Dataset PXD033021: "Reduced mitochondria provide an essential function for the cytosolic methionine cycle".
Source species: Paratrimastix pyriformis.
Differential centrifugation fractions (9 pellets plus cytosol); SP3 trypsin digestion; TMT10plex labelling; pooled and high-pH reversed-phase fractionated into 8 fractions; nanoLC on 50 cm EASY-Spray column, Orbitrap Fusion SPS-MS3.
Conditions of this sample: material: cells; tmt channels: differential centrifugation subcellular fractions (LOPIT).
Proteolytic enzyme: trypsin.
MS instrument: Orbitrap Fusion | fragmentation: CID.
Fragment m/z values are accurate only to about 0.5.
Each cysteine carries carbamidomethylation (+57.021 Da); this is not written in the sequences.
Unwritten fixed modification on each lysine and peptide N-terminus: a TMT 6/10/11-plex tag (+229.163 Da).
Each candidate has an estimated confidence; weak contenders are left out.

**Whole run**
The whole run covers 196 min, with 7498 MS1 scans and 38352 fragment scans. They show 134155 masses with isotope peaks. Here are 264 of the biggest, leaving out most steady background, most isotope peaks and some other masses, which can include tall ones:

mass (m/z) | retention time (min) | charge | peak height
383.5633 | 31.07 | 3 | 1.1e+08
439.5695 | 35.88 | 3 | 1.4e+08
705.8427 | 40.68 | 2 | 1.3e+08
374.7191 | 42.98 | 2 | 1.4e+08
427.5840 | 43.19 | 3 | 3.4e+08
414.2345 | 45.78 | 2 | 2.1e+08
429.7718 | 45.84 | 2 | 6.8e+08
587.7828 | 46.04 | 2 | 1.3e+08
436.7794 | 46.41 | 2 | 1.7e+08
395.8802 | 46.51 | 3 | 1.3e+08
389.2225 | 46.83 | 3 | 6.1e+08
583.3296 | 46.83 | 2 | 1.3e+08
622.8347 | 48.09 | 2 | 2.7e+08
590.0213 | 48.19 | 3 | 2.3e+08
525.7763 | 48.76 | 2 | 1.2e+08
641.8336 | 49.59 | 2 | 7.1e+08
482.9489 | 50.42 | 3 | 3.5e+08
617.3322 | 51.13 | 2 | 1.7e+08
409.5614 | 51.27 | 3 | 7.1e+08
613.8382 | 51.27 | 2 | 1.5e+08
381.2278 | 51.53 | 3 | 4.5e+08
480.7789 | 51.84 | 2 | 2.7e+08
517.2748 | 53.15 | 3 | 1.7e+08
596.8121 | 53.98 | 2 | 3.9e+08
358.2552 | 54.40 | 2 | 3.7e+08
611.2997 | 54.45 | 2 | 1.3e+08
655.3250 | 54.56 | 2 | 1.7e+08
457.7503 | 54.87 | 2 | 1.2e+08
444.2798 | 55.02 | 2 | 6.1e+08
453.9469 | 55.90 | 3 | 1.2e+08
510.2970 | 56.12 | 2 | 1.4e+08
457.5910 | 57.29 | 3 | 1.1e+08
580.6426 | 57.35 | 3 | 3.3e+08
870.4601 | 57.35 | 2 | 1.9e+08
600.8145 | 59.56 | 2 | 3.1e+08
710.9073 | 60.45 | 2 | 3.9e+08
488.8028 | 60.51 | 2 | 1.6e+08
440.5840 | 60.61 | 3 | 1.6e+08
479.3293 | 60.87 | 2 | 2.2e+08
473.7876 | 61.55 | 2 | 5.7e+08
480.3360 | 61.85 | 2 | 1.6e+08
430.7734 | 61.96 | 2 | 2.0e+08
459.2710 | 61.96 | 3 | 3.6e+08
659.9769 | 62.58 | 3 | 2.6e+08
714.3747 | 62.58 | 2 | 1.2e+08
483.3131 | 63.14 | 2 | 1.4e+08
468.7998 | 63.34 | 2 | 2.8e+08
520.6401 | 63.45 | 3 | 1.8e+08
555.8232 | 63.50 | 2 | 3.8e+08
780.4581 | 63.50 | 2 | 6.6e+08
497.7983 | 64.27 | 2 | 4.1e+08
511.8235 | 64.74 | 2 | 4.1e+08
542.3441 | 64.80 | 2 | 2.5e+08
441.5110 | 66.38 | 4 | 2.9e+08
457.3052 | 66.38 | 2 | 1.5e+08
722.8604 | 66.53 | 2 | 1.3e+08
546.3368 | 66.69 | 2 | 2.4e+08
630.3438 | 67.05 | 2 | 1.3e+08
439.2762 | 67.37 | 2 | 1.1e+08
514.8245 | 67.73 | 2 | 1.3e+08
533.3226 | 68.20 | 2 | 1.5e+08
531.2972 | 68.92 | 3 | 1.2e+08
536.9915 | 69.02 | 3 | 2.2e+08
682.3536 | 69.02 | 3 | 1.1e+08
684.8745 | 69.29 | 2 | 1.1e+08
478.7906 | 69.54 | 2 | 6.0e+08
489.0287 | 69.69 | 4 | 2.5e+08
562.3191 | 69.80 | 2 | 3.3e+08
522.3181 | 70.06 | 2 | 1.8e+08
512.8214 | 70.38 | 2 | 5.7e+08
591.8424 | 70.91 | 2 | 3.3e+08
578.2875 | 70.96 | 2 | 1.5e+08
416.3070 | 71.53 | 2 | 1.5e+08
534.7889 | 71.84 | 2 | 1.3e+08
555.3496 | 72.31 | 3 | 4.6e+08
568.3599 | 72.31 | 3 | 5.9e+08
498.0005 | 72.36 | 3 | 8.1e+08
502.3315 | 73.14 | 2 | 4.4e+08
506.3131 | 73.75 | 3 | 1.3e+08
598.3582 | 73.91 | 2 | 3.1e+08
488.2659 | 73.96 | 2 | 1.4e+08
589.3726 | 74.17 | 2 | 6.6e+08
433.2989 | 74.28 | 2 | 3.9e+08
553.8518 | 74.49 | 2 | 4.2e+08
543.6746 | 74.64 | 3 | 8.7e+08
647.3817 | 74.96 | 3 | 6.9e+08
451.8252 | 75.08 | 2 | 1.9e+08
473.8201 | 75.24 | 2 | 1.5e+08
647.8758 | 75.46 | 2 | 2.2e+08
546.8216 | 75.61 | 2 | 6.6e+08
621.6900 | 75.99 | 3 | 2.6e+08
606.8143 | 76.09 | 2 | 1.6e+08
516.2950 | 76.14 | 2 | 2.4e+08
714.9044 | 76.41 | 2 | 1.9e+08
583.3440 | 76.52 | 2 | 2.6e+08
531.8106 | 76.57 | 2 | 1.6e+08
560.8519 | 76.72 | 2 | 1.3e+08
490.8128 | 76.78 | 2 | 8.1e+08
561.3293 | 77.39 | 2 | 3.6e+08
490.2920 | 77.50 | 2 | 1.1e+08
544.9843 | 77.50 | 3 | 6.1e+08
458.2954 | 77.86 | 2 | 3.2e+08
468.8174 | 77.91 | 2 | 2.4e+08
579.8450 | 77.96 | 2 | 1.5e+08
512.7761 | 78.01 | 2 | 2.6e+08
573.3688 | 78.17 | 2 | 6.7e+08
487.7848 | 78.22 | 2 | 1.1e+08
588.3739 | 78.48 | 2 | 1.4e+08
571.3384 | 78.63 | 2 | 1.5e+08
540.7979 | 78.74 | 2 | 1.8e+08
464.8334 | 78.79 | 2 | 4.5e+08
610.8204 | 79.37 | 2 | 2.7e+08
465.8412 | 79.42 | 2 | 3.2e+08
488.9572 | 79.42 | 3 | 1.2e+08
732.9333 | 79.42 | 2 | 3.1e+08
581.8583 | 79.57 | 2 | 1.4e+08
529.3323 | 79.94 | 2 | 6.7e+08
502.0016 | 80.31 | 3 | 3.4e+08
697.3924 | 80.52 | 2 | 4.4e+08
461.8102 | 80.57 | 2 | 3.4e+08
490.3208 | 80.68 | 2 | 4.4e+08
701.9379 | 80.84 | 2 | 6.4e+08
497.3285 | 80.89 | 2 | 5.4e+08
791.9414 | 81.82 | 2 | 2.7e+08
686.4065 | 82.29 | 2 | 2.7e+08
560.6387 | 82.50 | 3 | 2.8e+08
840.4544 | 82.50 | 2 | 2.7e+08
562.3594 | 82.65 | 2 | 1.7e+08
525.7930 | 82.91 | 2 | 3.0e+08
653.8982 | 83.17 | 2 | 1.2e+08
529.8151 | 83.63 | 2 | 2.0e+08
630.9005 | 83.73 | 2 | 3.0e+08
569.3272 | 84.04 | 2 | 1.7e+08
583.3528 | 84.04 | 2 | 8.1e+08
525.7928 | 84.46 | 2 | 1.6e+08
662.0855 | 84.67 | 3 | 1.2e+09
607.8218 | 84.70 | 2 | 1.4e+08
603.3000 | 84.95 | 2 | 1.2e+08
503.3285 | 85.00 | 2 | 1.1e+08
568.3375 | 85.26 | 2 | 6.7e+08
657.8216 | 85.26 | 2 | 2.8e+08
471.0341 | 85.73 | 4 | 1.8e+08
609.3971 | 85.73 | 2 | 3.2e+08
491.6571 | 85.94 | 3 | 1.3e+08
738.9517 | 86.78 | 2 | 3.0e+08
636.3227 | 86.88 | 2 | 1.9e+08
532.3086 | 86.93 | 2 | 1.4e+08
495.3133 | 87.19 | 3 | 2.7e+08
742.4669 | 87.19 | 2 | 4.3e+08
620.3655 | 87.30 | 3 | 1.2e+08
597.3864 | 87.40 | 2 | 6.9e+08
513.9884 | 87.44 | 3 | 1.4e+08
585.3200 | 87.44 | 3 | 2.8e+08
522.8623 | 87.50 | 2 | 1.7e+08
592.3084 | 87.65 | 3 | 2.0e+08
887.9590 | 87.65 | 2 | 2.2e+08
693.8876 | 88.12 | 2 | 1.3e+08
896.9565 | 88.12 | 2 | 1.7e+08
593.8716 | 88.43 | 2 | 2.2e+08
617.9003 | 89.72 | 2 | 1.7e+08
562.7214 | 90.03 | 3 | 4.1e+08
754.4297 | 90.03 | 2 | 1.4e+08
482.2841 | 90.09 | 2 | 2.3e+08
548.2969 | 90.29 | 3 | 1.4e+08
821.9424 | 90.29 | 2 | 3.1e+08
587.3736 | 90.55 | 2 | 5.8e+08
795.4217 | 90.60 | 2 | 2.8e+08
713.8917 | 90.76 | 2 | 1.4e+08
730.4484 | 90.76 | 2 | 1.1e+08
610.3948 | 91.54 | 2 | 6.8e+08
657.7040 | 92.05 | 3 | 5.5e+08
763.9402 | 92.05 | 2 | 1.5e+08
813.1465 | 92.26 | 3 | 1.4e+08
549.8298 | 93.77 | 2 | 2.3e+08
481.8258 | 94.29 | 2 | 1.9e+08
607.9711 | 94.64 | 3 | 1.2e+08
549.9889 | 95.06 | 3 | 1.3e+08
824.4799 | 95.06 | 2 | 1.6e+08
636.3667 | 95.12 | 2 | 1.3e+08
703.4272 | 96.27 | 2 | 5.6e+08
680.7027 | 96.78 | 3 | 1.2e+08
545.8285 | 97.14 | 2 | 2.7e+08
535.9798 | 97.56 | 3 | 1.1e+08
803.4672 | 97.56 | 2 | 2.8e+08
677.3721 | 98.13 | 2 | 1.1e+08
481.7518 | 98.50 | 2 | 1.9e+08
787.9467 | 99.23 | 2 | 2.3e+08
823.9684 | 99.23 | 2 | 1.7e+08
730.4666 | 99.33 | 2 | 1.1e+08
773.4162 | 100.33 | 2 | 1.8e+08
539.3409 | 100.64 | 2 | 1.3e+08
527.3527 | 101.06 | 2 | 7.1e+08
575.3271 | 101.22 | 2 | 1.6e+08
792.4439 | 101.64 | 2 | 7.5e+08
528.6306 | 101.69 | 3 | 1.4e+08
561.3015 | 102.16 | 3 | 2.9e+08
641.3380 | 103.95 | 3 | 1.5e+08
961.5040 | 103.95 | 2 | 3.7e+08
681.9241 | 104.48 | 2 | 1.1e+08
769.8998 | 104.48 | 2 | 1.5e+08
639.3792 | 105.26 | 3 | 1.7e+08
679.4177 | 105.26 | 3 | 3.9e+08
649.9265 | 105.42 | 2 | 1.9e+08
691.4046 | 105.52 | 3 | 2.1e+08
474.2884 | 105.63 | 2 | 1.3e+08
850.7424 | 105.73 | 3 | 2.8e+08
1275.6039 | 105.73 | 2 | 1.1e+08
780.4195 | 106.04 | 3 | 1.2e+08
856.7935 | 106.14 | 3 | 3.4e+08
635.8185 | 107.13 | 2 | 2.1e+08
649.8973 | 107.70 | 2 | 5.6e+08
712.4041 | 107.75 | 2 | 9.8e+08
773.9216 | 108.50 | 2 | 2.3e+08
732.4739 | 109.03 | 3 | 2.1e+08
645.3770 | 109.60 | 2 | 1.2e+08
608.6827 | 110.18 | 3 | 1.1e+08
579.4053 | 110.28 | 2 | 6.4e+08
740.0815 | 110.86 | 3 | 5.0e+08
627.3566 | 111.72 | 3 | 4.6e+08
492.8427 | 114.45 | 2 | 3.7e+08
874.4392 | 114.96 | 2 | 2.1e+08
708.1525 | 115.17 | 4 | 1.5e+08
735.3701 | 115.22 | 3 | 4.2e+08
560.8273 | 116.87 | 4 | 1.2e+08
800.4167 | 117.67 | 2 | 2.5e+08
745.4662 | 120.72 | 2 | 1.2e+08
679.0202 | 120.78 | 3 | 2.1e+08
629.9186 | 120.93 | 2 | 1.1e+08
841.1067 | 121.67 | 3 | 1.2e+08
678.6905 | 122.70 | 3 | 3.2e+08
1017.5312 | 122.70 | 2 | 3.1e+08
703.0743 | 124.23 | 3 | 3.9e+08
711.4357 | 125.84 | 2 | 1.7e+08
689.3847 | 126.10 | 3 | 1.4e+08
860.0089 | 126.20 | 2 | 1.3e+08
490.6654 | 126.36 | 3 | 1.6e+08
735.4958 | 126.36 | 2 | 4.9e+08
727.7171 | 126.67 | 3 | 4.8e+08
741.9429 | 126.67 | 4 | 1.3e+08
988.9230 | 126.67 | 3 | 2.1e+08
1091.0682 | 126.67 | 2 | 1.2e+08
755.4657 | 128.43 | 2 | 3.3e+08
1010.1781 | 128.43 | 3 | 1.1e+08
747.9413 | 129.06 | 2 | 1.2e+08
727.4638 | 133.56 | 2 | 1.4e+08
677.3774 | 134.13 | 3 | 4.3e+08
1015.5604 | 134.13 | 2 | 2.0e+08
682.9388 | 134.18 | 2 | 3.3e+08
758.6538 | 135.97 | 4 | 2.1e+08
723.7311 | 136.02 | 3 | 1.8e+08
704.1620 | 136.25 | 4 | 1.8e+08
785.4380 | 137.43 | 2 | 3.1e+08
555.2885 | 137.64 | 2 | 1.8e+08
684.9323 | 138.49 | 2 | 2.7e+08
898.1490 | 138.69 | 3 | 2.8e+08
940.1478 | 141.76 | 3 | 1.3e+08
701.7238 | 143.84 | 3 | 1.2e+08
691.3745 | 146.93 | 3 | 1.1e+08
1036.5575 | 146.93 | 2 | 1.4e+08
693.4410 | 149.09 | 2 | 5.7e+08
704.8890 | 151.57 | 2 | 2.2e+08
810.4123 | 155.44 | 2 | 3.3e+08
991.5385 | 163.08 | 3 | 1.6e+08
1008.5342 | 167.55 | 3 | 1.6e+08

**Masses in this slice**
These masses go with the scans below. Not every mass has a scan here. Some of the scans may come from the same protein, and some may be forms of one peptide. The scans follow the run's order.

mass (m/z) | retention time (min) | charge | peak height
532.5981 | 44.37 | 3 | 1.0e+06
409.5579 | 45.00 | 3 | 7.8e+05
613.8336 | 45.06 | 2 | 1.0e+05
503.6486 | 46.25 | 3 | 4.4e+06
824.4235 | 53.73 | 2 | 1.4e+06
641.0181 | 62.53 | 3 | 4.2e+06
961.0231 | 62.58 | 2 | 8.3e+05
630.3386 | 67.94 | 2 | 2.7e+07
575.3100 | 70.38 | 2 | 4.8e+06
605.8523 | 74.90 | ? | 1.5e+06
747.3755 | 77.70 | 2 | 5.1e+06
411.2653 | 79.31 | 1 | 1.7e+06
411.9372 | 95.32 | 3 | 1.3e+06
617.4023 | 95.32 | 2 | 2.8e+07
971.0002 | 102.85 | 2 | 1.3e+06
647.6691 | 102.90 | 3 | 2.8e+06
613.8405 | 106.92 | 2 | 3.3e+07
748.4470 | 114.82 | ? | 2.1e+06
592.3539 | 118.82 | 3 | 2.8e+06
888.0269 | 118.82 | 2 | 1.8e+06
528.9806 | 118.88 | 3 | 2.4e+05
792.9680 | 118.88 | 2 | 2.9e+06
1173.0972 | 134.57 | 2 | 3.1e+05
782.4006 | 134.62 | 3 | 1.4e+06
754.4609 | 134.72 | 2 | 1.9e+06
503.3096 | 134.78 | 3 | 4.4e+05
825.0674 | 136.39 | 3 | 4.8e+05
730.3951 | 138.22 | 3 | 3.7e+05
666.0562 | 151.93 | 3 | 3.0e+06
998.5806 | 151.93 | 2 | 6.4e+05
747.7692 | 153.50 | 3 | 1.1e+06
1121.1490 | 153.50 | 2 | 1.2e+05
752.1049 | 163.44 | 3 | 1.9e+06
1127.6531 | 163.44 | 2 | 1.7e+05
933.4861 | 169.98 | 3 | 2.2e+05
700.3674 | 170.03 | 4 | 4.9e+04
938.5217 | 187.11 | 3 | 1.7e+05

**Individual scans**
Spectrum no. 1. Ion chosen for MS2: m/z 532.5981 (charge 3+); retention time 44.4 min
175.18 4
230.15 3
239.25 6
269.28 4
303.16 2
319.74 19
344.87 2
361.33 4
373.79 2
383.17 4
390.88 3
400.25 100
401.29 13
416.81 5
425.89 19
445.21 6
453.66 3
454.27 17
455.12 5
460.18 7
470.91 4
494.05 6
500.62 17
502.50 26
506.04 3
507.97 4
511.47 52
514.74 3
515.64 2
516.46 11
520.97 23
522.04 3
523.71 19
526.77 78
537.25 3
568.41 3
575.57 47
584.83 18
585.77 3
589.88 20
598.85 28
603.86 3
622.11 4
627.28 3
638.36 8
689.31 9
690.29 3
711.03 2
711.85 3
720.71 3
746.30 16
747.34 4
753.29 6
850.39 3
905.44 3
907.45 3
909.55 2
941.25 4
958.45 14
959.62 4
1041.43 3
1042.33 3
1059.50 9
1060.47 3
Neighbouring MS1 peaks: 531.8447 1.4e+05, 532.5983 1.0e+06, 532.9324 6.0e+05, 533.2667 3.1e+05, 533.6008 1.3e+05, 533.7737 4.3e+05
Peak identities: 400.25 y4+, 526.77 p-H2O+++, 511.47 y10++, 598.85 b9++, 589.88 b9-H2O++, 319.74 y6++, 425.89 y8++, 454.27 y9++, 746.30 b5+, 958.45 b7+, 401.29 y4+ isotope, 689.31 b4+, 1059.50 b8+, 638.36 y6+, 460.18 b2+, 753.29 y7+, 959.62 b7+ isotope, 361.33 b1+, 175.18 y1+, 383.17 y4-NH3+, 747.34 b5+ isotope, 850.39 y8+, 690.29 b4+ isotope, 1060.47 b8+ isotope, 907.45 y9+, 537.25 y5+, 303.16 y3+
Plausible peptides:
1) MVDNGPDTHPGAR [99%]

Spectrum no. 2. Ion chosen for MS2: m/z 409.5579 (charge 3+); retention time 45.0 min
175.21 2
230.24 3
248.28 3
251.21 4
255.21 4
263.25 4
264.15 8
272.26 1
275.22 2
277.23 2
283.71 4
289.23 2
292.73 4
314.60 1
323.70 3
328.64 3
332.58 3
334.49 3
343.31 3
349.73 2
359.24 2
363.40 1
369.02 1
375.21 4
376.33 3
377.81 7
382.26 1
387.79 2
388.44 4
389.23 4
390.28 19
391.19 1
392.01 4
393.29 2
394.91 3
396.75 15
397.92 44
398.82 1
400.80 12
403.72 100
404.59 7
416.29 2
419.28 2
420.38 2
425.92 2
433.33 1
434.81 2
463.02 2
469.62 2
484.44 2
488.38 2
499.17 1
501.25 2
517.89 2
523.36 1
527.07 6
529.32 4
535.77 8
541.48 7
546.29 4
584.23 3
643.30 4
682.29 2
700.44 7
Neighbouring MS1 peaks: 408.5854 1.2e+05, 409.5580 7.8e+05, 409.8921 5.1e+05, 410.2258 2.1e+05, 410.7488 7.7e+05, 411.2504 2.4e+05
Peak identities: 403.72 p-H2O+++, 390.28 y3+, 264.15 y4++, 700.44 b4+, 529.32 b2+, 643.30 b3+, 292.73 y5++, 584.23 y5+, 289.23 y2+, 175.21 y1+, 349.73 y6++, 391.19 y3+ isotope
Plausible peptides:
1) WLNGHTNR [99%]

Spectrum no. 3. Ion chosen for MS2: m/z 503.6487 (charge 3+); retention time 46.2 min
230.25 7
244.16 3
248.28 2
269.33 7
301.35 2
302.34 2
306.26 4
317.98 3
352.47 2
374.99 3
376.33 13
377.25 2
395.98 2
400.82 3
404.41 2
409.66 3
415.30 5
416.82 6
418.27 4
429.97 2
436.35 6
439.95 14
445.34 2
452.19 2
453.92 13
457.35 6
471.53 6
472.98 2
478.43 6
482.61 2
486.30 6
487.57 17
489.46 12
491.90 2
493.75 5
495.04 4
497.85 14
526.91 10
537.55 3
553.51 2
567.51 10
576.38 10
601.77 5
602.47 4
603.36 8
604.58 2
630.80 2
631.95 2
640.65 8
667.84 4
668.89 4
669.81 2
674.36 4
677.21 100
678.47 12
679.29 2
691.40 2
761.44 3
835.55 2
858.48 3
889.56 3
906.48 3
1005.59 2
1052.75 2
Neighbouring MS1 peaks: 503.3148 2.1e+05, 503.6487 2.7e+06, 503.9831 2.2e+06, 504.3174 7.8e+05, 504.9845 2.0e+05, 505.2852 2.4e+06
Peak identities: 497.85 p-H2O+++, 376.33 y1+, 453.92 b7++, 526.91 y8++, 567.51 b9++, 603.36 y3+, 457.35 b2+, 478.43 y7++, 418.27 b6++, 674.36 y4+, 374.99 b5++, 761.44 y5+, 906.48 b7+, 858.48 y6+, 377.25 y1+ isotope, 1005.59 b8+, 835.55 b6+
Plausible peptides:
1) ARPPPSAVQK [99%]

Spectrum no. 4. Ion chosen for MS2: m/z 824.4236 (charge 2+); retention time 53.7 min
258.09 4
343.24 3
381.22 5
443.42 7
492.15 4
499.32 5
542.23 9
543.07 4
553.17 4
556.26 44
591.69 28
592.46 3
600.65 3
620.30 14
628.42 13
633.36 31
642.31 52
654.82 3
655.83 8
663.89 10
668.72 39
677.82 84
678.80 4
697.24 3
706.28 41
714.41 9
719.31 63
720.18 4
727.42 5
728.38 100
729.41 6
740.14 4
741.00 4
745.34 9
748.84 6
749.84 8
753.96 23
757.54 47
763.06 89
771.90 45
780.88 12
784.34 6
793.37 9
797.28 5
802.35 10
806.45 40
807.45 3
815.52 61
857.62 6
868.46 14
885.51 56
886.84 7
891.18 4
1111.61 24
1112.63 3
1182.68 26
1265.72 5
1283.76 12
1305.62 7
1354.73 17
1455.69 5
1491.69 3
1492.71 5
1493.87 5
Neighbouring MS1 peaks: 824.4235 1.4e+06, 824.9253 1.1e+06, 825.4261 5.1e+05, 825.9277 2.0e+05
Peak identities: 728.38 b11++, 677.82 b10++, 815.52 p-H2O++, 885.51 b5+, 642.31 b9++, 757.54 b4+, 771.90 b12++, 556.26 b7++, 1182.68 b8+, 1111.61 b7+, 1354.73 b10+, 868.46 b5-NH3+, 628.42 b3+, 1283.76 b9+, 745.34 y8-H2O+, 1305.62 y12+, 857.62 a5+, 1455.69 b11+, 1265.72 b9-H2O+, 499.32 b2+, 1112.63 b7+ isotope, 343.24 b1+
Plausible peptides:
1) IREEQPEATATSS [99%]

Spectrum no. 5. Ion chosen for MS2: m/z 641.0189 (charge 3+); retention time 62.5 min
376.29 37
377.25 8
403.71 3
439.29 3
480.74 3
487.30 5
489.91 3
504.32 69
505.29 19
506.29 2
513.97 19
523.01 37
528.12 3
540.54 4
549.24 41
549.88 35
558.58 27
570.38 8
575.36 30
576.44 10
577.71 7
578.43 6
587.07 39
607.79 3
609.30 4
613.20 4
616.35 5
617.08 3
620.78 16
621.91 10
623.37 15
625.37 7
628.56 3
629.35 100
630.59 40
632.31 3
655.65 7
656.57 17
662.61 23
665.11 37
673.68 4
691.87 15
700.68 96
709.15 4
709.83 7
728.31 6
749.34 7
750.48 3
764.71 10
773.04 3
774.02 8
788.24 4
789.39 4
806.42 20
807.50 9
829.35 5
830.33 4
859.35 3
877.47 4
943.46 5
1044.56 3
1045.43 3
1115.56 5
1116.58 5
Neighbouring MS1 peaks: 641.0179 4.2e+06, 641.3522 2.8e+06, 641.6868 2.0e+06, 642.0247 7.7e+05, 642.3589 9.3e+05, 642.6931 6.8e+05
Peak identities: 629.35 a4+, 504.32 y2+, 549.24 b9-H2O++, 587.07 b10++, 665.11 b12-H2O++, 376.29 y1+, 523.01 b8++, 575.36 y3+, 558.58 b9++, 806.42 y6+, 505.29 y2+ isotope, 513.97 b8-H2O++, 576.44 y3+ isotope, 807.50 y6+ isotope, 377.25 y1+ isotope, 749.34 y5+, 728.31 b5+, 943.46 b7+, 1115.56 b9+, 829.35 b6+, 487.30 y2-NH3+, 877.47 y7+, 439.29 y7++, 750.48 y5+ isotope, 403.71 y6++, 489.91 y8++, 1044.56 b8+
Plausible peptides:
1) ALNEATNTAGSSAQK [99%]

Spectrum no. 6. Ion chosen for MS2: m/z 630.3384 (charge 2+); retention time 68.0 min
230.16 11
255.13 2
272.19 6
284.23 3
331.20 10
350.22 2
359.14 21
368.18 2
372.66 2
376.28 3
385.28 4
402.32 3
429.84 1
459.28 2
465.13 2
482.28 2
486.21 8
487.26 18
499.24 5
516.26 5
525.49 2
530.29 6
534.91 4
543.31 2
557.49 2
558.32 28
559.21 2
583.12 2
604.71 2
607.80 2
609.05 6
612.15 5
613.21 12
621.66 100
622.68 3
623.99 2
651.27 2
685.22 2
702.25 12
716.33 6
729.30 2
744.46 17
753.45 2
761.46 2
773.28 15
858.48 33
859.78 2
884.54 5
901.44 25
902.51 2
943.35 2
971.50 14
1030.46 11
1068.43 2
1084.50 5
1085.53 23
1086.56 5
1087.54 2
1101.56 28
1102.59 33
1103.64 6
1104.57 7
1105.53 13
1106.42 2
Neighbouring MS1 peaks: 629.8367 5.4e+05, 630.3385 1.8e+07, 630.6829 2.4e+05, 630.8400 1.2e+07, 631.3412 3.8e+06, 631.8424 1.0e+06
Peak identities: 621.66 p-H2O++, 858.48 b5+, 558.32 b3+, 901.44 y7+, 1085.53 b7+, 359.14 b1+, 487.26 b2+, 744.46 b4+, 773.28 y6+, 971.50 b6+, 702.25 y5+, 331.20 a1+, 716.33 a4+, 272.19 y2-NH3+, 530.29 a3+, 499.24 y4-NH3+, 516.26 y4+, 1086.56 b7+ isotope, 385.28 y3-NH3+, 402.32 y3+, 902.51 y7+ isotope, 459.28 a2+, 559.21 b3+ isotope
Plausible peptides:
1) EQAWNLNR [99%]

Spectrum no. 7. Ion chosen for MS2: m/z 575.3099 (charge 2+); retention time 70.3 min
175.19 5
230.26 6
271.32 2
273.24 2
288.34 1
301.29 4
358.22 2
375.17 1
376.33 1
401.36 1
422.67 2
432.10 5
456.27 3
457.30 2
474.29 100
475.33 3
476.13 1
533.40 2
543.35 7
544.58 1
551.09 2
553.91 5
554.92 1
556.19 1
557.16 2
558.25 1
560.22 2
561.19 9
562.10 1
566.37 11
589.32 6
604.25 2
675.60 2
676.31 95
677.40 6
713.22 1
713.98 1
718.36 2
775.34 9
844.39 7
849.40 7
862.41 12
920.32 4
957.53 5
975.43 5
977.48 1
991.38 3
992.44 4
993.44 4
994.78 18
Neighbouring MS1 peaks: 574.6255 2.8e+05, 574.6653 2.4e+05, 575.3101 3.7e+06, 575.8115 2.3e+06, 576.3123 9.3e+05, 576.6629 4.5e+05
Peak identities: 474.29 y4+, 676.31 b4+, 862.41 b6+, 566.37 p-H2O++, 561.19 b3+, 775.34 b5+, 849.40 y7+, 543.35 b3-H2O+, 844.39 b6-H2O+, 589.32 y5+, 677.40 b4+ isotope, 975.43 b7+, 175.19 y1+, 957.53 b7-H2O+, 432.10 b2+, 301.29 b1+, 475.33 y4+ isotope, 456.27 y4-H2O+, 718.36 y6+, 533.40 a3+, 375.17 y3+, 562.10 b3+ isotope
Plausible peptides:
1) AMEDVSIR [99%]

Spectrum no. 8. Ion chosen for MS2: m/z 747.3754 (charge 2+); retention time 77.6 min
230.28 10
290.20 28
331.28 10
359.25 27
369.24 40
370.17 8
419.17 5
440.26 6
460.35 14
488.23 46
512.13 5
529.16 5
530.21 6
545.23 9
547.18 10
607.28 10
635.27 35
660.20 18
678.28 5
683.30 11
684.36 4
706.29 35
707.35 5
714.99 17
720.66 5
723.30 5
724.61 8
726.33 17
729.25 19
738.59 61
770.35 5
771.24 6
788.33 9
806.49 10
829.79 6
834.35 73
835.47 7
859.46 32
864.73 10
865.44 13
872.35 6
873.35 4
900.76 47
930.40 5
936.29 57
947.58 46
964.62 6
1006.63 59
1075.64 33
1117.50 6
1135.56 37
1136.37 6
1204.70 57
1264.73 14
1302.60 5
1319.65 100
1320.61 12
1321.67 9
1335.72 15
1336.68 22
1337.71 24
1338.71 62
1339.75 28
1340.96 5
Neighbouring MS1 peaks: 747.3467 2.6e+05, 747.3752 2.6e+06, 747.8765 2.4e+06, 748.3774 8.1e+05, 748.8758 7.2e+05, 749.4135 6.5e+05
Peak identities: 1319.65 b9+, 834.35 b5+, 738.59 p-H2O++, 1006.63 y8+, 1204.70 b8+, 947.58 b6+, 488.23 b2+, 1135.56 y9+, 706.29 b4+, 635.27 b3+, 1075.64 b7+, 859.46 y7+, 290.20 y2+, 359.25 b1+, 660.20 y5+, 460.35 a2+, 1320.61 b9+ isotope, 806.49 a5+, 607.28 a3+, 331.28 a1+, 547.18 y4+, 788.33 y6+, 835.47 b5+ isotope, 530.21 y4-NH3+, 1136.37 y9+ isotope, 1117.50 y9-H2O+, 771.24 y6-NH3+, 1302.60 b9-NH3+, 419.17 y3+, 770.35 y6-H2O+, 678.28 a4+, 930.40 b6-NH3+, 529.16 y4-H2O+, 707.35 b4+ isotope
Plausible peptides:
1) EEFAQLQEDR [99%]

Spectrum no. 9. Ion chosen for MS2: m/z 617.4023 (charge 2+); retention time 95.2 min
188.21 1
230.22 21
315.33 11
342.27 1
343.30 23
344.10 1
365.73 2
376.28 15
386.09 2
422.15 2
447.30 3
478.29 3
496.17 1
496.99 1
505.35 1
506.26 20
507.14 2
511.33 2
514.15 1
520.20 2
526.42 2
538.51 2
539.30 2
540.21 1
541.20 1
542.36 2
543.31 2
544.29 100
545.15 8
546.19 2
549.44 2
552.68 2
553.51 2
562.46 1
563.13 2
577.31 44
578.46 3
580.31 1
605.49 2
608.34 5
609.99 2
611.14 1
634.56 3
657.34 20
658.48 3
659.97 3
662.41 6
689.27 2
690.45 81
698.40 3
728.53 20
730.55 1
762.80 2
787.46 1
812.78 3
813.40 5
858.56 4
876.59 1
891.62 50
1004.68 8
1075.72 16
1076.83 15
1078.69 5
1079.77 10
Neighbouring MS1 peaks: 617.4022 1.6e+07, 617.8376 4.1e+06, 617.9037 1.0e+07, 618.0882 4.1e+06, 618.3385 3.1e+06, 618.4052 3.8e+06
Peak identities: 544.29 y3+, 690.45 b4+, 891.62 y6+, 577.31 b3+, 343.30 b1+, 728.53 y5+, 657.34 y4+, 506.26 b2+, 376.28 y1+, 315.33 a1+, 545.15 y3+ isotope, 662.41 a4+, 608.34 p-H2O++, 858.56 b6+, 447.30 y2+, 478.29 a2+, 658.48 y4+ isotope, 578.46 b3+ isotope, 549.44 a3+, 526.42 y3-H2O+, 507.14 b2+ isotope
Plausible peptides:
1) IYALPAK [99%]

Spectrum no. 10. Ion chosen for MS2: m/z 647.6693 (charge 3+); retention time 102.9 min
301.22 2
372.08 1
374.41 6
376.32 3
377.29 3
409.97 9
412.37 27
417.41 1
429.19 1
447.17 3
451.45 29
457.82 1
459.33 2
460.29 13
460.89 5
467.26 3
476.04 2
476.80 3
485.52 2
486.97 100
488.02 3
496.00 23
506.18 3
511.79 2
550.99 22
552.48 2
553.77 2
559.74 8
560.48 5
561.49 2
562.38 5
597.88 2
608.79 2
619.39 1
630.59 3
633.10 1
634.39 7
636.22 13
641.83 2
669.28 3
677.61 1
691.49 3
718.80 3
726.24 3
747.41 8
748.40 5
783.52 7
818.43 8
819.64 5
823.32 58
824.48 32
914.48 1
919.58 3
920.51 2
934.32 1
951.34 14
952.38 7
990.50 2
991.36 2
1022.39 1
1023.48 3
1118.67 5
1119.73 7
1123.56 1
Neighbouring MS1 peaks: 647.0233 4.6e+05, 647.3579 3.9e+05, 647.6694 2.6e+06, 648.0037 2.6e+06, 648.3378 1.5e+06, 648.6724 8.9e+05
Peak identities: 486.97 b8-H2O++, 823.32 y7+, 824.48 y7+ isotope, 412.37 y7++, 496.00 b8++, 550.99 b9-H2O++, 951.34 y8+, 460.29 b7++, 409.97 b6++, 559.74 b9++, 747.41 b5+, 818.43 b6+, 952.38 y8+ isotope, 634.39 b4+, 562.38 y10++, 1118.67 b9+, 506.18 y4+, 726.24 y6+, 919.58 b7+, 669.28 y5+, 990.50 b8+, 920.51 b7+ isotope, 1022.39 y9+
Plausible peptides:
1) SVAFLATAQPGYESDR [99%]

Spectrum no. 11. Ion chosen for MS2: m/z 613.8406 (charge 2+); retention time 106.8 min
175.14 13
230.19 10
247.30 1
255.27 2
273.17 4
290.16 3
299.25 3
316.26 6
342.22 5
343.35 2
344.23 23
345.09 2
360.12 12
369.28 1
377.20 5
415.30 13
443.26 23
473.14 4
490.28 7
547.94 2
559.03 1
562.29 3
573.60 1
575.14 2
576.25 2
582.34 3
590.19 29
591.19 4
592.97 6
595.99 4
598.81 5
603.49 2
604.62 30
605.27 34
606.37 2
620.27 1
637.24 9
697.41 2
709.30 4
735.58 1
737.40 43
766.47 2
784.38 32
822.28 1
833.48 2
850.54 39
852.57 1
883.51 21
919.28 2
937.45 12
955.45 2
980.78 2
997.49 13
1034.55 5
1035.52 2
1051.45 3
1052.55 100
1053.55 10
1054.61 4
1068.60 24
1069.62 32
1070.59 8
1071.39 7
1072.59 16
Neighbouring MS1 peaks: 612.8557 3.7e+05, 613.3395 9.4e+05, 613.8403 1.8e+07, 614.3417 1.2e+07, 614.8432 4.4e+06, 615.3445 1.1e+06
Peak identities: 1052.55 b7+, 737.40 b4+, 850.54 b5+, 784.38 y6+, 604.62 p-H2O++, 590.19 b3+, 344.23 b1+, 443.26 b2+, 883.51 y7+, 175.14 y1+, 415.30 a2+, 360.12 y3-NH3+, 937.45 b6+, 1053.55 b7+ isotope, 637.24 y5+, 490.28 y4+, 316.26 a1+, 1034.55 b7-H2O+, 377.20 y3+, 591.19 b3+ isotope, 273.17 y2-NH3+, 473.14 y4-NH3+, 290.16 y2+, 562.29 a3+
Plausible peptides:
1) NVFFLSDR [99%]

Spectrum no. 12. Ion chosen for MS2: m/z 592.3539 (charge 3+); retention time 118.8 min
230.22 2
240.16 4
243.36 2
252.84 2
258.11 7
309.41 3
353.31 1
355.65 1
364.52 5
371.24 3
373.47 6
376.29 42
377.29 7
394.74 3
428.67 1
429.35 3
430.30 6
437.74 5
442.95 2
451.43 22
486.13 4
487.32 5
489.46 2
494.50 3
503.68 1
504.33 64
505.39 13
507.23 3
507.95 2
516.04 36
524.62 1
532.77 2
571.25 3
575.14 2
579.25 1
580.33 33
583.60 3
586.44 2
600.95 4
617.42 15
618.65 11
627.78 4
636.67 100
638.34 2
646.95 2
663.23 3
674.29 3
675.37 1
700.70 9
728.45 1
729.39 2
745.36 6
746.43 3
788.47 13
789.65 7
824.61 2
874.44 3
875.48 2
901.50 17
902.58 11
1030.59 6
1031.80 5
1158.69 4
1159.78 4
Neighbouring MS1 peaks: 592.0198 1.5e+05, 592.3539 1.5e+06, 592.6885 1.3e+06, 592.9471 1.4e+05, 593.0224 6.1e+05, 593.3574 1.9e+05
Peak identities: 636.67 b9++, 504.33 y2+, 376.29 y1+, 516.04 b7++, 451.43 b6++, 901.50 b6+, 617.42 y3+, 505.39 y2+ isotope, 788.47 b5+, 902.58 b6+ isotope, 700.70 b10++, 377.29 y1+ isotope, 789.65 b5+ isotope, 430.30 b2+, 1030.59 b7+, 745.36 y4+, 437.74 y5++, 487.32 y2-NH3+, 1158.69 b8+, 746.43 y4+ isotope, 494.50 y6++, 309.41 y3++, 674.29 b4+, 394.74 b5++, 874.44 y5+, 875.48 y5+ isotope, 675.37 b4+ isotope
Plausible peptides:
1) VTPFNIEQLQK [99%]

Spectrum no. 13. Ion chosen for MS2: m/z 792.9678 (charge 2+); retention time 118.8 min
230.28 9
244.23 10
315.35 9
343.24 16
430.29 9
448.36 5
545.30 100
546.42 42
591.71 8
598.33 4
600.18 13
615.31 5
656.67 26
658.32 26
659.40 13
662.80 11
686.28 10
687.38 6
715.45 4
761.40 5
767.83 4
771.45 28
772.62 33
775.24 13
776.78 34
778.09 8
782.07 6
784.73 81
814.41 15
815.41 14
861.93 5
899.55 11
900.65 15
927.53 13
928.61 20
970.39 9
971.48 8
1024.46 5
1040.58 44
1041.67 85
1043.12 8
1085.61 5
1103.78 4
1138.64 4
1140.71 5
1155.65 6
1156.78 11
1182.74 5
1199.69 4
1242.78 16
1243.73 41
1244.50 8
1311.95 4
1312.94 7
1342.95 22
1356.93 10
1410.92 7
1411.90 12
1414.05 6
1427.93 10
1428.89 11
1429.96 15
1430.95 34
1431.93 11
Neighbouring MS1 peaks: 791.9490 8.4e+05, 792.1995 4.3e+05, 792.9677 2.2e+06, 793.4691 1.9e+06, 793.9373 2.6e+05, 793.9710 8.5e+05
Peak identities: 545.30 b3+, 1040.58 y9+, 546.42 b3+ isotope, 771.45 b5+, 658.32 b4+, 1242.78 y11+, 343.24 b1+, 814.41 y7+, 927.53 y8+, 659.40 b4+ isotope, 899.55 b6+, 686.28 y6+, 315.35 a1+, 430.29 b2+, 1410.92 b11+, 1155.65 y10+, 615.31 y5+, 598.33 y5-NH3+, 1138.64 y10-NH3+
Plausible peptides:
1) LSDIIQANNLVR [99%]

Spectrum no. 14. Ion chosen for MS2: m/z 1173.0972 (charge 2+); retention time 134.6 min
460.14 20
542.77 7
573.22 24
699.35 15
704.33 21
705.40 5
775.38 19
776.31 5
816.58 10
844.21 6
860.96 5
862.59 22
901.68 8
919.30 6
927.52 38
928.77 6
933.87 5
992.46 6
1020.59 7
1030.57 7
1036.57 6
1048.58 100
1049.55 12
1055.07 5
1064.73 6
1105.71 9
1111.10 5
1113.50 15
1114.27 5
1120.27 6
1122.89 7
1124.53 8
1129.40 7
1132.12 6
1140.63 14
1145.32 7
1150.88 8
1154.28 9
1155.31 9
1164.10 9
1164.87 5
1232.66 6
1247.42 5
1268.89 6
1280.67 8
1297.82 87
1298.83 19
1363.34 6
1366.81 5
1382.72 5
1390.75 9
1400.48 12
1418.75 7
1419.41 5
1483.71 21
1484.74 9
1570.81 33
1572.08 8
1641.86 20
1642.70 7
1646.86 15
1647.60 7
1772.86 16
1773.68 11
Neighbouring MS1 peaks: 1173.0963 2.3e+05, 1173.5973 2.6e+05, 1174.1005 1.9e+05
Peak identities: 1048.58 b8+, 1297.82 y11+, 927.52 y8+, 1570.81 y14+, 573.22 b3+, 862.59 b6+, 704.33 b4+, 1483.71 y13+, 1641.86 y15+, 460.14 b2+, 1298.83 y11+ isotope, 775.38 b5+, 1772.86 y16+, 1113.50 y9+, 1646.86 b13+, 699.35 y6+, 1049.55 b8+ isotope, 1773.68 y16+ isotope, 1164.10 p-H2O++, 1484.74 y13+ isotope, 1390.75 a11+, 1280.67 y11-NH3+, 1020.59 a8+, 1418.75 b11+, 1642.70 y15+ isotope, 1030.57 b8-H2O+, 1232.66 b10+, 919.30 b7+, 776.31 b5+ isotope, 705.40 b4+ isotope
Plausible peptides:
1) TEIMASGEPSWPMPVNITR [99%]

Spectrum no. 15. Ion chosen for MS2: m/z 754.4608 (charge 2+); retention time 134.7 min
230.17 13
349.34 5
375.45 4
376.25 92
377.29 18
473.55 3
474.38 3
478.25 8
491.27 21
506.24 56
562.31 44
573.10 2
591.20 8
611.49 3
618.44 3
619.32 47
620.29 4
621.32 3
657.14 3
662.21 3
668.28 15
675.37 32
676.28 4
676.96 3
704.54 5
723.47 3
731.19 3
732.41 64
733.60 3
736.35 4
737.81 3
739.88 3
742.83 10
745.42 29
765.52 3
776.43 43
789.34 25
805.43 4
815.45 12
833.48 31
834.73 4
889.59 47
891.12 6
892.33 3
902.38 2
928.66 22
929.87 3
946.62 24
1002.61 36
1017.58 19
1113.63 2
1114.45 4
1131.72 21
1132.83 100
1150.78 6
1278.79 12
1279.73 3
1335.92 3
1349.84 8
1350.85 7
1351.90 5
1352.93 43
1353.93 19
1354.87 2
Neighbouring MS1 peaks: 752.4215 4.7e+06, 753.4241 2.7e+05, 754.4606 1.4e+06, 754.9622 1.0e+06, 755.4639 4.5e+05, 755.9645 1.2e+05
Peak identities: 376.25 y1+, 732.41 b4+, 506.24 b2+, 619.32 b3+, 889.59 y6+, 562.31 y3+, 776.43 y5+, 1002.61 y7+, 675.37 y4+, 833.48 b5+, 745.42 p-H2O++, 946.62 b6+, 928.66 b6-H2O+, 1131.72 y8+, 491.27 y2+, 1017.58 b7+, 815.45 b5-H2O+, 591.20 a3+, 478.25 a2+, 349.34 a1+, 676.28 y4+ isotope, 620.29 b3+ isotope, 805.43 a5+, 733.60 b4+ isotope, 1113.63 y8-H2O+
Plausible peptides:
1) FEILTLADK [99%]

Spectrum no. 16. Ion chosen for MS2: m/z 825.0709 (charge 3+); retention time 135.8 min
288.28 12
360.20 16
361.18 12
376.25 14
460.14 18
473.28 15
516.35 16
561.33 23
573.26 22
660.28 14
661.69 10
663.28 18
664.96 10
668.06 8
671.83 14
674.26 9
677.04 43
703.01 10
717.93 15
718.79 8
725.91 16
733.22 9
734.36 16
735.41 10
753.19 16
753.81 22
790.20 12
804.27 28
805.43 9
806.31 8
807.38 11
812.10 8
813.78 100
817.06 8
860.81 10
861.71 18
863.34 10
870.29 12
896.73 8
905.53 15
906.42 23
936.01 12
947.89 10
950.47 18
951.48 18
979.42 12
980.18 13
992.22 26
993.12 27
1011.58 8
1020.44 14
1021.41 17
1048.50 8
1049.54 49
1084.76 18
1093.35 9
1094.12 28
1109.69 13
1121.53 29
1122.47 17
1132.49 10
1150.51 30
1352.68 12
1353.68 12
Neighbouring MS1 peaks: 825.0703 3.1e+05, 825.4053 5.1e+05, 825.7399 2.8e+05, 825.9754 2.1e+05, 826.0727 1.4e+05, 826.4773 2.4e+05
Peak identities: 677.04 y12++, 1150.51 b20++, 1121.53 b9+, 804.27 b6+, 950.47 y8+, 663.28 y5+, 1122.47 b9+ isotope, 1021.41 y9+ or y19++, 516.35 y4+, 734.36 y6+, 905.53 b7+, 717.93 b12-H2O++, 1020.44 b8+, 870.29 b15++, 1352.68 y12+, 1353.68 y12+ isotope, 288.28 y2+, 979.42 b17++, 863.34 y7+, 805.43 b6+ isotope, 733.22 b5+, 896.73 b16-H2O++
Plausible peptides:
1) SDTEAATDTPFSASEAFEVLR [99%]

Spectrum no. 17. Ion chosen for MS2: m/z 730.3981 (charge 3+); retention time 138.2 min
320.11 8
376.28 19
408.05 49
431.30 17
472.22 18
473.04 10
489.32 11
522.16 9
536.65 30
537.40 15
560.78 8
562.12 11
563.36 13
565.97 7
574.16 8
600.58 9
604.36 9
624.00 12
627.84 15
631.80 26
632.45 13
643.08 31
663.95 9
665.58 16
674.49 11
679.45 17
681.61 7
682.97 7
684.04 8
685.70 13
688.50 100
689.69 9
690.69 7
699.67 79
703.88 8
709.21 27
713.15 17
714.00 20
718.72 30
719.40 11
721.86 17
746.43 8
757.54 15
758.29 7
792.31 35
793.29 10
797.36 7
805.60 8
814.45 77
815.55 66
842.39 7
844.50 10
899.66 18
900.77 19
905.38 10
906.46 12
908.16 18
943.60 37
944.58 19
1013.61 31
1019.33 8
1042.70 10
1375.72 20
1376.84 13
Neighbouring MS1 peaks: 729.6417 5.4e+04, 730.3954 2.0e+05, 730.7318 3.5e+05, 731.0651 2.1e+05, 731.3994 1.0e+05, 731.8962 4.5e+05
Peak identities: 699.67 b10++, 814.45 b12++, 943.60 b6+, 792.31 y7+, 643.08 b9++, 944.58 b6+ isotope, 757.54 b5+, 563.36 y5+, 624.00 y11++, 489.32 y4-NH3+, 1042.70 b7+, 793.29 y7+ isotope, 905.38 y8+, 574.16 y10++, 1019.33 y9+, 842.39 b13++
Plausible peptides:
1) VTTLLWVQNINDGTQ[Deamidated]TR [80%]
2) VTTLLWVQNIN[Deamidated]DGTQTR [5%]
3) another sequence or form [15%]
The site of the modification is ambiguous.

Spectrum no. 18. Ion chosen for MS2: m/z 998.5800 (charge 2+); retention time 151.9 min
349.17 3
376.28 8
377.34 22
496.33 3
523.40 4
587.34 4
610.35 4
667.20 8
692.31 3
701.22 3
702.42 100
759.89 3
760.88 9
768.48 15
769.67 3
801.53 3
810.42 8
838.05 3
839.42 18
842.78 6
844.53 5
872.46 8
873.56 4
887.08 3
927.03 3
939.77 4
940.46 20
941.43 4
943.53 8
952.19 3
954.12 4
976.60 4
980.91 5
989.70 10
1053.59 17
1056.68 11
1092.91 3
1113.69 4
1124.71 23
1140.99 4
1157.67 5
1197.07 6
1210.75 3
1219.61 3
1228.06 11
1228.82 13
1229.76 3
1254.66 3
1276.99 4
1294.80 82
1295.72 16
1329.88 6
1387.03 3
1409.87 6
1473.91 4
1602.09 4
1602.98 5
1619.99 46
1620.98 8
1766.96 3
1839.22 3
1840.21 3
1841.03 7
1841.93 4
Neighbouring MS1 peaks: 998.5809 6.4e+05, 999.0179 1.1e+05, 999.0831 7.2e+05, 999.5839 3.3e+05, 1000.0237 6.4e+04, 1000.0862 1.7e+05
Peak identities: 702.42 b4+, 1294.80 y11+, 1619.99 y14+, 1124.71 y9+, 377.34 b1+, 940.46 y7+, 839.42 y6+, 1053.59 y8+, 1295.72 y11+ isotope, 768.48 y5+, 1228.82 b10+, 1056.68 b8+, 989.70 p-H2O++, 667.20 y4+, 872.46 b6+, 376.28 y1+, 810.42 y14++, 943.53 b7+, 1329.88 b11+, 1409.87 y12+, 844.53 a6+, 1157.67 b9+, 941.43 y7+ isotope, 587.34 b3+, 610.35 y3+, 1473.91 b13+, 523.40 y2+, 1602.09 y14-H2O+, 873.56 b6+ isotope, 769.67 y5+ isotope, 349.17 a1+, 1210.75 b10-H2O+, 1387.03 b12+, 1229.76 b10+ isotope
Plausible peptides:
1) FPLDGLALTATGSFK [99%]

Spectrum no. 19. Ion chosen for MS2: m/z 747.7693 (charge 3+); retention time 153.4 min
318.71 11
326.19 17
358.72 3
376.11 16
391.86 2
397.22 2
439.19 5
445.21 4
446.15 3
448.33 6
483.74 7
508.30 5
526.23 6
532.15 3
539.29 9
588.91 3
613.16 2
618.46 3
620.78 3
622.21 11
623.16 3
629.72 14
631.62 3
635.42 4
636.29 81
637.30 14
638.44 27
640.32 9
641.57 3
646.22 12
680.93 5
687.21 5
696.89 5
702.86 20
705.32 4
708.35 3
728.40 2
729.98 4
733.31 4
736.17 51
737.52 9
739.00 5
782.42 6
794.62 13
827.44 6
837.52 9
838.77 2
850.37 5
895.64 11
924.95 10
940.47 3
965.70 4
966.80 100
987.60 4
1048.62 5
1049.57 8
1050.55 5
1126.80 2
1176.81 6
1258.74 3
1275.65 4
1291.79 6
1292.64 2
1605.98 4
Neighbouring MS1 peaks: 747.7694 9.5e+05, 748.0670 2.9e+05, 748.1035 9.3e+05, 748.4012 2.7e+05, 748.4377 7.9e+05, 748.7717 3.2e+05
Peak identities: 966.80 b8+, 636.29 y3+, 638.44 y9++, 702.86 b12++, 376.11 y1+ or y4++, 637.30 y3+ isotope, 629.72 y9-H2O++ or y9-NH3++, 794.62 b14-H2O++, 646.22 b11++, 895.64 b7+, 318.71 y3++, 924.95 b16-H2O++ or b16-NH3++, 737.52 b13-H2O++, 539.29 y2+, 837.52 y5+, 483.74 b8++, 782.42 b6+, 1291.79 b11+, 1176.81 b10+, 1048.62 y7-NH3+, 1275.65 y9+, 1605.98 b14+, 618.46 y3-H2O+, 588.91 b10++, 1292.64 b11+ isotope
Plausible peptides:
1) IGPLGDLAPLDLSNPYK [99%]

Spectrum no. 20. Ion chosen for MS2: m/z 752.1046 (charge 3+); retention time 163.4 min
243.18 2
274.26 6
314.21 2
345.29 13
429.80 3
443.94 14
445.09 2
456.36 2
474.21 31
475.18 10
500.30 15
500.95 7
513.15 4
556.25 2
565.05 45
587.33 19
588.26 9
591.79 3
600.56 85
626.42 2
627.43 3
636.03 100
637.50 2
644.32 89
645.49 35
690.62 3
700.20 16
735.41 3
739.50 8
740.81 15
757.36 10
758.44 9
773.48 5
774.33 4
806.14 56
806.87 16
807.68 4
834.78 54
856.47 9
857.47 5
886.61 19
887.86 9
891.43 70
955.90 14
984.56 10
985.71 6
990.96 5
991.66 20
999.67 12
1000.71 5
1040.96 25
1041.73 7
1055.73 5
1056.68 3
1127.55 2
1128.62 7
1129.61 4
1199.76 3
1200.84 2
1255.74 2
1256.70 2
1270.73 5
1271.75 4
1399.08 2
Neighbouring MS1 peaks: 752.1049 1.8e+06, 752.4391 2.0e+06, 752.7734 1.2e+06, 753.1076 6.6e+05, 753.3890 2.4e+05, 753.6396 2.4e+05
Peak identities: 636.03 b10++, 644.32 y6+, 600.56 b9++, 891.43 b15++, 806.14 b13++, 834.78 b14++, 565.05 b8++, 645.49 y6+ isotope, 474.21 y4+, 1040.96 b18++, 886.61 b6+, 587.33 y5+, 700.20 b11++, 500.30 b7++, 955.90 b16++, 345.29 y3+, 999.67 b7+, 475.18 y4+ isotope, 984.56 y9+, 757.36 y7+, 588.26 y5+ isotope, 856.47 y8+, 739.50 y7-H2O+, 1128.62 b8+, 985.71 y9+ isotope, 274.26 y2+, 990.96 b17++, 1055.73 y10+, 1270.73 b10+, 773.48 b5+, 1000.71 b7+ isotope, 857.47 y8+ isotope, 1129.61 b8+ isotope, 1271.75 b10+ isotope, 1199.76 b9+, 1056.68 y10+ isotope, 626.42 y6-H2O+, 456.36 y4-H2O+, 1200.84 b9+ isotope, 1255.74 y12+
Plausible peptides:
1) TITNNIIEAAQVLGIEAVR [99%]

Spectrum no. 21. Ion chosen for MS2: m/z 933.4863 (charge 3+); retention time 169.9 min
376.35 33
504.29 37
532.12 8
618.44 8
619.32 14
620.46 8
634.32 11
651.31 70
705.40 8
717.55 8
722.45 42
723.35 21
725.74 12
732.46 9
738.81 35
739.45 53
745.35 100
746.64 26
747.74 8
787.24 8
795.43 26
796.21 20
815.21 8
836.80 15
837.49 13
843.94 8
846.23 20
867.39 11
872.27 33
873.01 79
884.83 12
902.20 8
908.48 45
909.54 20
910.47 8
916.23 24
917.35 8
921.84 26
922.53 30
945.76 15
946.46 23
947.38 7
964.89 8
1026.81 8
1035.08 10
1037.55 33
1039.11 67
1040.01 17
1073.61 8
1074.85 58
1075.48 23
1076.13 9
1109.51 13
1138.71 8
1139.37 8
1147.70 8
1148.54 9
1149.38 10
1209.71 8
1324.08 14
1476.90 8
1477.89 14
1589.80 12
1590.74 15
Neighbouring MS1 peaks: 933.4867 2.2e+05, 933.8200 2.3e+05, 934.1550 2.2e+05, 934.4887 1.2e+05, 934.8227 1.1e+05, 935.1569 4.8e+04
Peak identities: 745.35 b6+, 651.31 y3+, 1039.11 b17++, 1074.85 b18++, 908.48 y5+, 722.45 y4+, 504.29 y2+, 738.81 b12++, 1037.55 y6+, 872.27 b15-H2O++, 376.35 y1+, 795.43 b13++, 946.46 b16++, 723.35 y4+ isotope, 909.54 y5+ isotope, 846.23 b14++, 1590.74 b13+ isotope, 1589.80 b13+, 634.32 y3-NH3+, 1148.54 b19++, 705.40 y4-NH3+, 618.44 b10++, 532.12 b3+, 1209.71 y8+
Plausible peptides:
1) ACAGGVPFMDQIITAEWAFQK [99%]

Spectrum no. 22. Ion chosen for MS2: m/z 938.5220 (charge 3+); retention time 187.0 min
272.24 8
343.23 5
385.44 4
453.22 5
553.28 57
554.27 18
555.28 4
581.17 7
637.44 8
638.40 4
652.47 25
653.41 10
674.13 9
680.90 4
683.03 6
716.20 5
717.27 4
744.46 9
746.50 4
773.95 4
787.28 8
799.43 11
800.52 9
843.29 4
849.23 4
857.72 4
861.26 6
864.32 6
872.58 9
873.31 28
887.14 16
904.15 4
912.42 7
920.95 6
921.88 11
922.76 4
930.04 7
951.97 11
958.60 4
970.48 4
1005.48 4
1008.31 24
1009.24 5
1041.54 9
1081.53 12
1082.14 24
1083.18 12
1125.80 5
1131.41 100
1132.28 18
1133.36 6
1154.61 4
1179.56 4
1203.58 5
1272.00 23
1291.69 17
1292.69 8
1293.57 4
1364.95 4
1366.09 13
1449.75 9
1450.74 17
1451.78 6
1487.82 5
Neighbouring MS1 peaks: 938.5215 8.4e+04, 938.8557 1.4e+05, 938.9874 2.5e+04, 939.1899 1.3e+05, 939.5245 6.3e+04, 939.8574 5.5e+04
Peak identities: 1131.41 b18++, 553.28 y5+, 652.47 y6+, 1008.31 b16++, 1272.00 b21++, 554.27 y5+ isotope, 1291.69 b9+, 887.14 b14++, 1081.53 b17++, 951.97 b15++, 799.43 y7+, 653.41 y6+ isotope, 1449.75 b11+, 674.13 y12-H2O++ or b4+, 1041.54 y9+, 272.24 y2+, 1292.69 b9+ isotope, 912.42 y8+, 683.03 y12++, 343.23 b1+, 1179.56 b19++, 1364.95 y12+, 773.95 b12++
Plausible peptides:
1) LYPACEQSISAPLLELFVPALPR [99%]

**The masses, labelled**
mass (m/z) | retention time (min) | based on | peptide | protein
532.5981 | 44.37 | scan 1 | MVDNGPDTHPGAR | DNA-directed RNA polymerase subunit (A0ABQ8USU9)
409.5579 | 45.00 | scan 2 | WLNGHTNR | Dipeptidyl-peptidase 4 (A0ABQ8UZB7)
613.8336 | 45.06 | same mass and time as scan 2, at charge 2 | WLNGHTNR | Dipeptidyl-peptidase 4 (A0ABQ8UZB7)
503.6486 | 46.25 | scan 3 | ARPPPSAVQK | RNA-binding protein Y14 (A0ABQ8UN98)
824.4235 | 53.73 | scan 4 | IREEQPEATATSS | RNA-binding protein Y14 (A0ABQ8UN98)
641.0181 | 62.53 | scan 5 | ALNEATNTAGSSAQK | DNA-directed RNA polymerase subunit (A0ABQ8USU9)
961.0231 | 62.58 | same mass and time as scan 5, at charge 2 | ALNEATNTAGSSAQK | DNA-directed RNA polymerase subunit (A0ABQ8USU9)
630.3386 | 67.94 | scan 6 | EQAWNLNR | Dipeptidyl-peptidase 4 (A0ABQ8UZB7)
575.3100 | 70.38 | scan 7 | AMEDVSIR | DNA-directed RNA polymerase subunit (A0ABQ8USU9)
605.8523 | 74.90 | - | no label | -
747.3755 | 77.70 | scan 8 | EEFAQLQEDR | DNA-directed RNA polymerase subunit (A0ABQ8USU9)
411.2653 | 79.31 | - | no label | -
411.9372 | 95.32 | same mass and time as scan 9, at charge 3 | IYALPAK | Dipeptidyl-peptidase 4 (A0ABQ8UZB7)
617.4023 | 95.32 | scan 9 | IYALPAK | Dipeptidyl-peptidase 4 (A0ABQ8UZB7)
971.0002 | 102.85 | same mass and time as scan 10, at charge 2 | SVAFLATAQPGYESDR | Dipeptidyl-peptidase 4 (A0ABQ8UZB7)
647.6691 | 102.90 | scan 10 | SVAFLATAQPGYESDR | Dipeptidyl-peptidase 4 (A0ABQ8UZB7)
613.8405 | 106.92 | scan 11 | NVFFLSDR | Dipeptidyl-peptidase 4 (A0ABQ8UZB7)
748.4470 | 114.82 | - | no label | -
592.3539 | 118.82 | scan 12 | VTPFNIEQLQK | DNA-directed RNA polymerase subunit (A0ABQ8USU9)
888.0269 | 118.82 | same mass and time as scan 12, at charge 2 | VTPFNIEQLQK | DNA-directed RNA polymerase subunit (A0ABQ8USU9)
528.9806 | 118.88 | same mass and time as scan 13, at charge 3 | LSDIIQANNLVR | DNA-directed RNA polymerase subunit (A0ABQ8USU9)
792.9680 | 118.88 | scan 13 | LSDIIQANNLVR | DNA-directed RNA polymerase subunit (A0ABQ8USU9)
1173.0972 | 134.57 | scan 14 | TEIMASGEPSWPMPVNITR | DNA-directed RNA polymerase subunit (A0ABQ8USU9)
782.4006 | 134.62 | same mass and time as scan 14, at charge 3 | TEIMASGEPSWPMPVNITR | DNA-directed RNA polymerase subunit (A0ABQ8USU9)
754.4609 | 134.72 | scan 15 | FEILTLADK | DNA-directed RNA polymerase subunit (A0ABQ8USU9)
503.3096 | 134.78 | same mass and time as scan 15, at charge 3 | FEILTLADK | DNA-directed RNA polymerase subunit (A0ABQ8USU9)
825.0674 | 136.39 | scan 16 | SDTEAATDTPFSASEAFEVLR | DNA-directed RNA polymerase subunit (A0ABQ8USU9)
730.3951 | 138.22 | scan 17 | VTTLLWVQNINDGTQ[Deamidated]TR (site uncertain) | Dipeptidyl-peptidase 4 (A0ABQ8UZB7)
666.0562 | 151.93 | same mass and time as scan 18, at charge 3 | FPLDGLALTATGSFK | DNA-directed RNA polymerase subunit (A0ABQ8USU9)
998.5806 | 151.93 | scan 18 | FPLDGLALTATGSFK | DNA-directed RNA polymerase subunit (A0ABQ8USU9)
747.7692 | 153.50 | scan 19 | IGPLGDLAPLDLSNPYK | Cilia- and flagella-associated protein 61 (A0ABQ8UVQ4)
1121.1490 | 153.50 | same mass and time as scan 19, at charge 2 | IGPLGDLAPLDLSNPYK | Cilia- and flagella-associated protein 61 (A0ABQ8UVQ4)
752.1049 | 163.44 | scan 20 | TITNNIIEAAQVLGIEAVR | DNA-directed RNA polymerase subunit (A0ABQ8USU9)
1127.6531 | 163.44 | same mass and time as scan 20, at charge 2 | TITNNIIEAAQVLGIEAVR | DNA-directed RNA polymerase subunit (A0ABQ8USU9)
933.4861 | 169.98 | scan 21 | ACAGGVPFMDQIITAEWAFQK | RNA-binding protein Y14 (A0ABQ8UN98)
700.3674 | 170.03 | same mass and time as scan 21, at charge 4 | ACAGGVPFMDQIITAEWAFQK | RNA-binding protein Y14 (A0ABQ8UN98)
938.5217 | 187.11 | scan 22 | LYPACEQSISAPLLELFVPALPR | Cilia- and flagella-associated protein 61 (A0ABQ8UVQ4)

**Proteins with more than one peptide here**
- Scans 1, 5, 7, 8, 12, 13, 14, 15, 16, 18 and 20: 11 peptides of DNA-directed RNA polymerase subunit (PAPYR_1390, A0ABQ8USU9). These scans cover residues 203-223, 277-288, 391-414, 744-758, 867-874, 906-914, 922-936, 966-975, 980-998 and 1358-1376 of its 1816 residues.
- Scans 2, 6, 9, 10, 11 and 17: 6 peptides of Dipeptidyl-peptidase 4 (PAPYR_119, A0ABQ8UZB7). These scans cover residues 58-74, 94-101, 257-264, 298-313, 362-368 and 581-588 of its 741 residues.
- Scans 3, 4 and 21: 3 peptides of RNA-binding protein Y14 (PAPYR_4003, A0ABQ8UN98). These scans cover residues 111-131, 137-146 and 159-171 of its 171 residues.
- Scans 19 and 22: 2 peptides of Cilia- and flagella-associated protein 61 (PAPYR_197, A0ABQ8UVQ4). These scans cover residues 575-597 and 632-648 of its 1141 residues.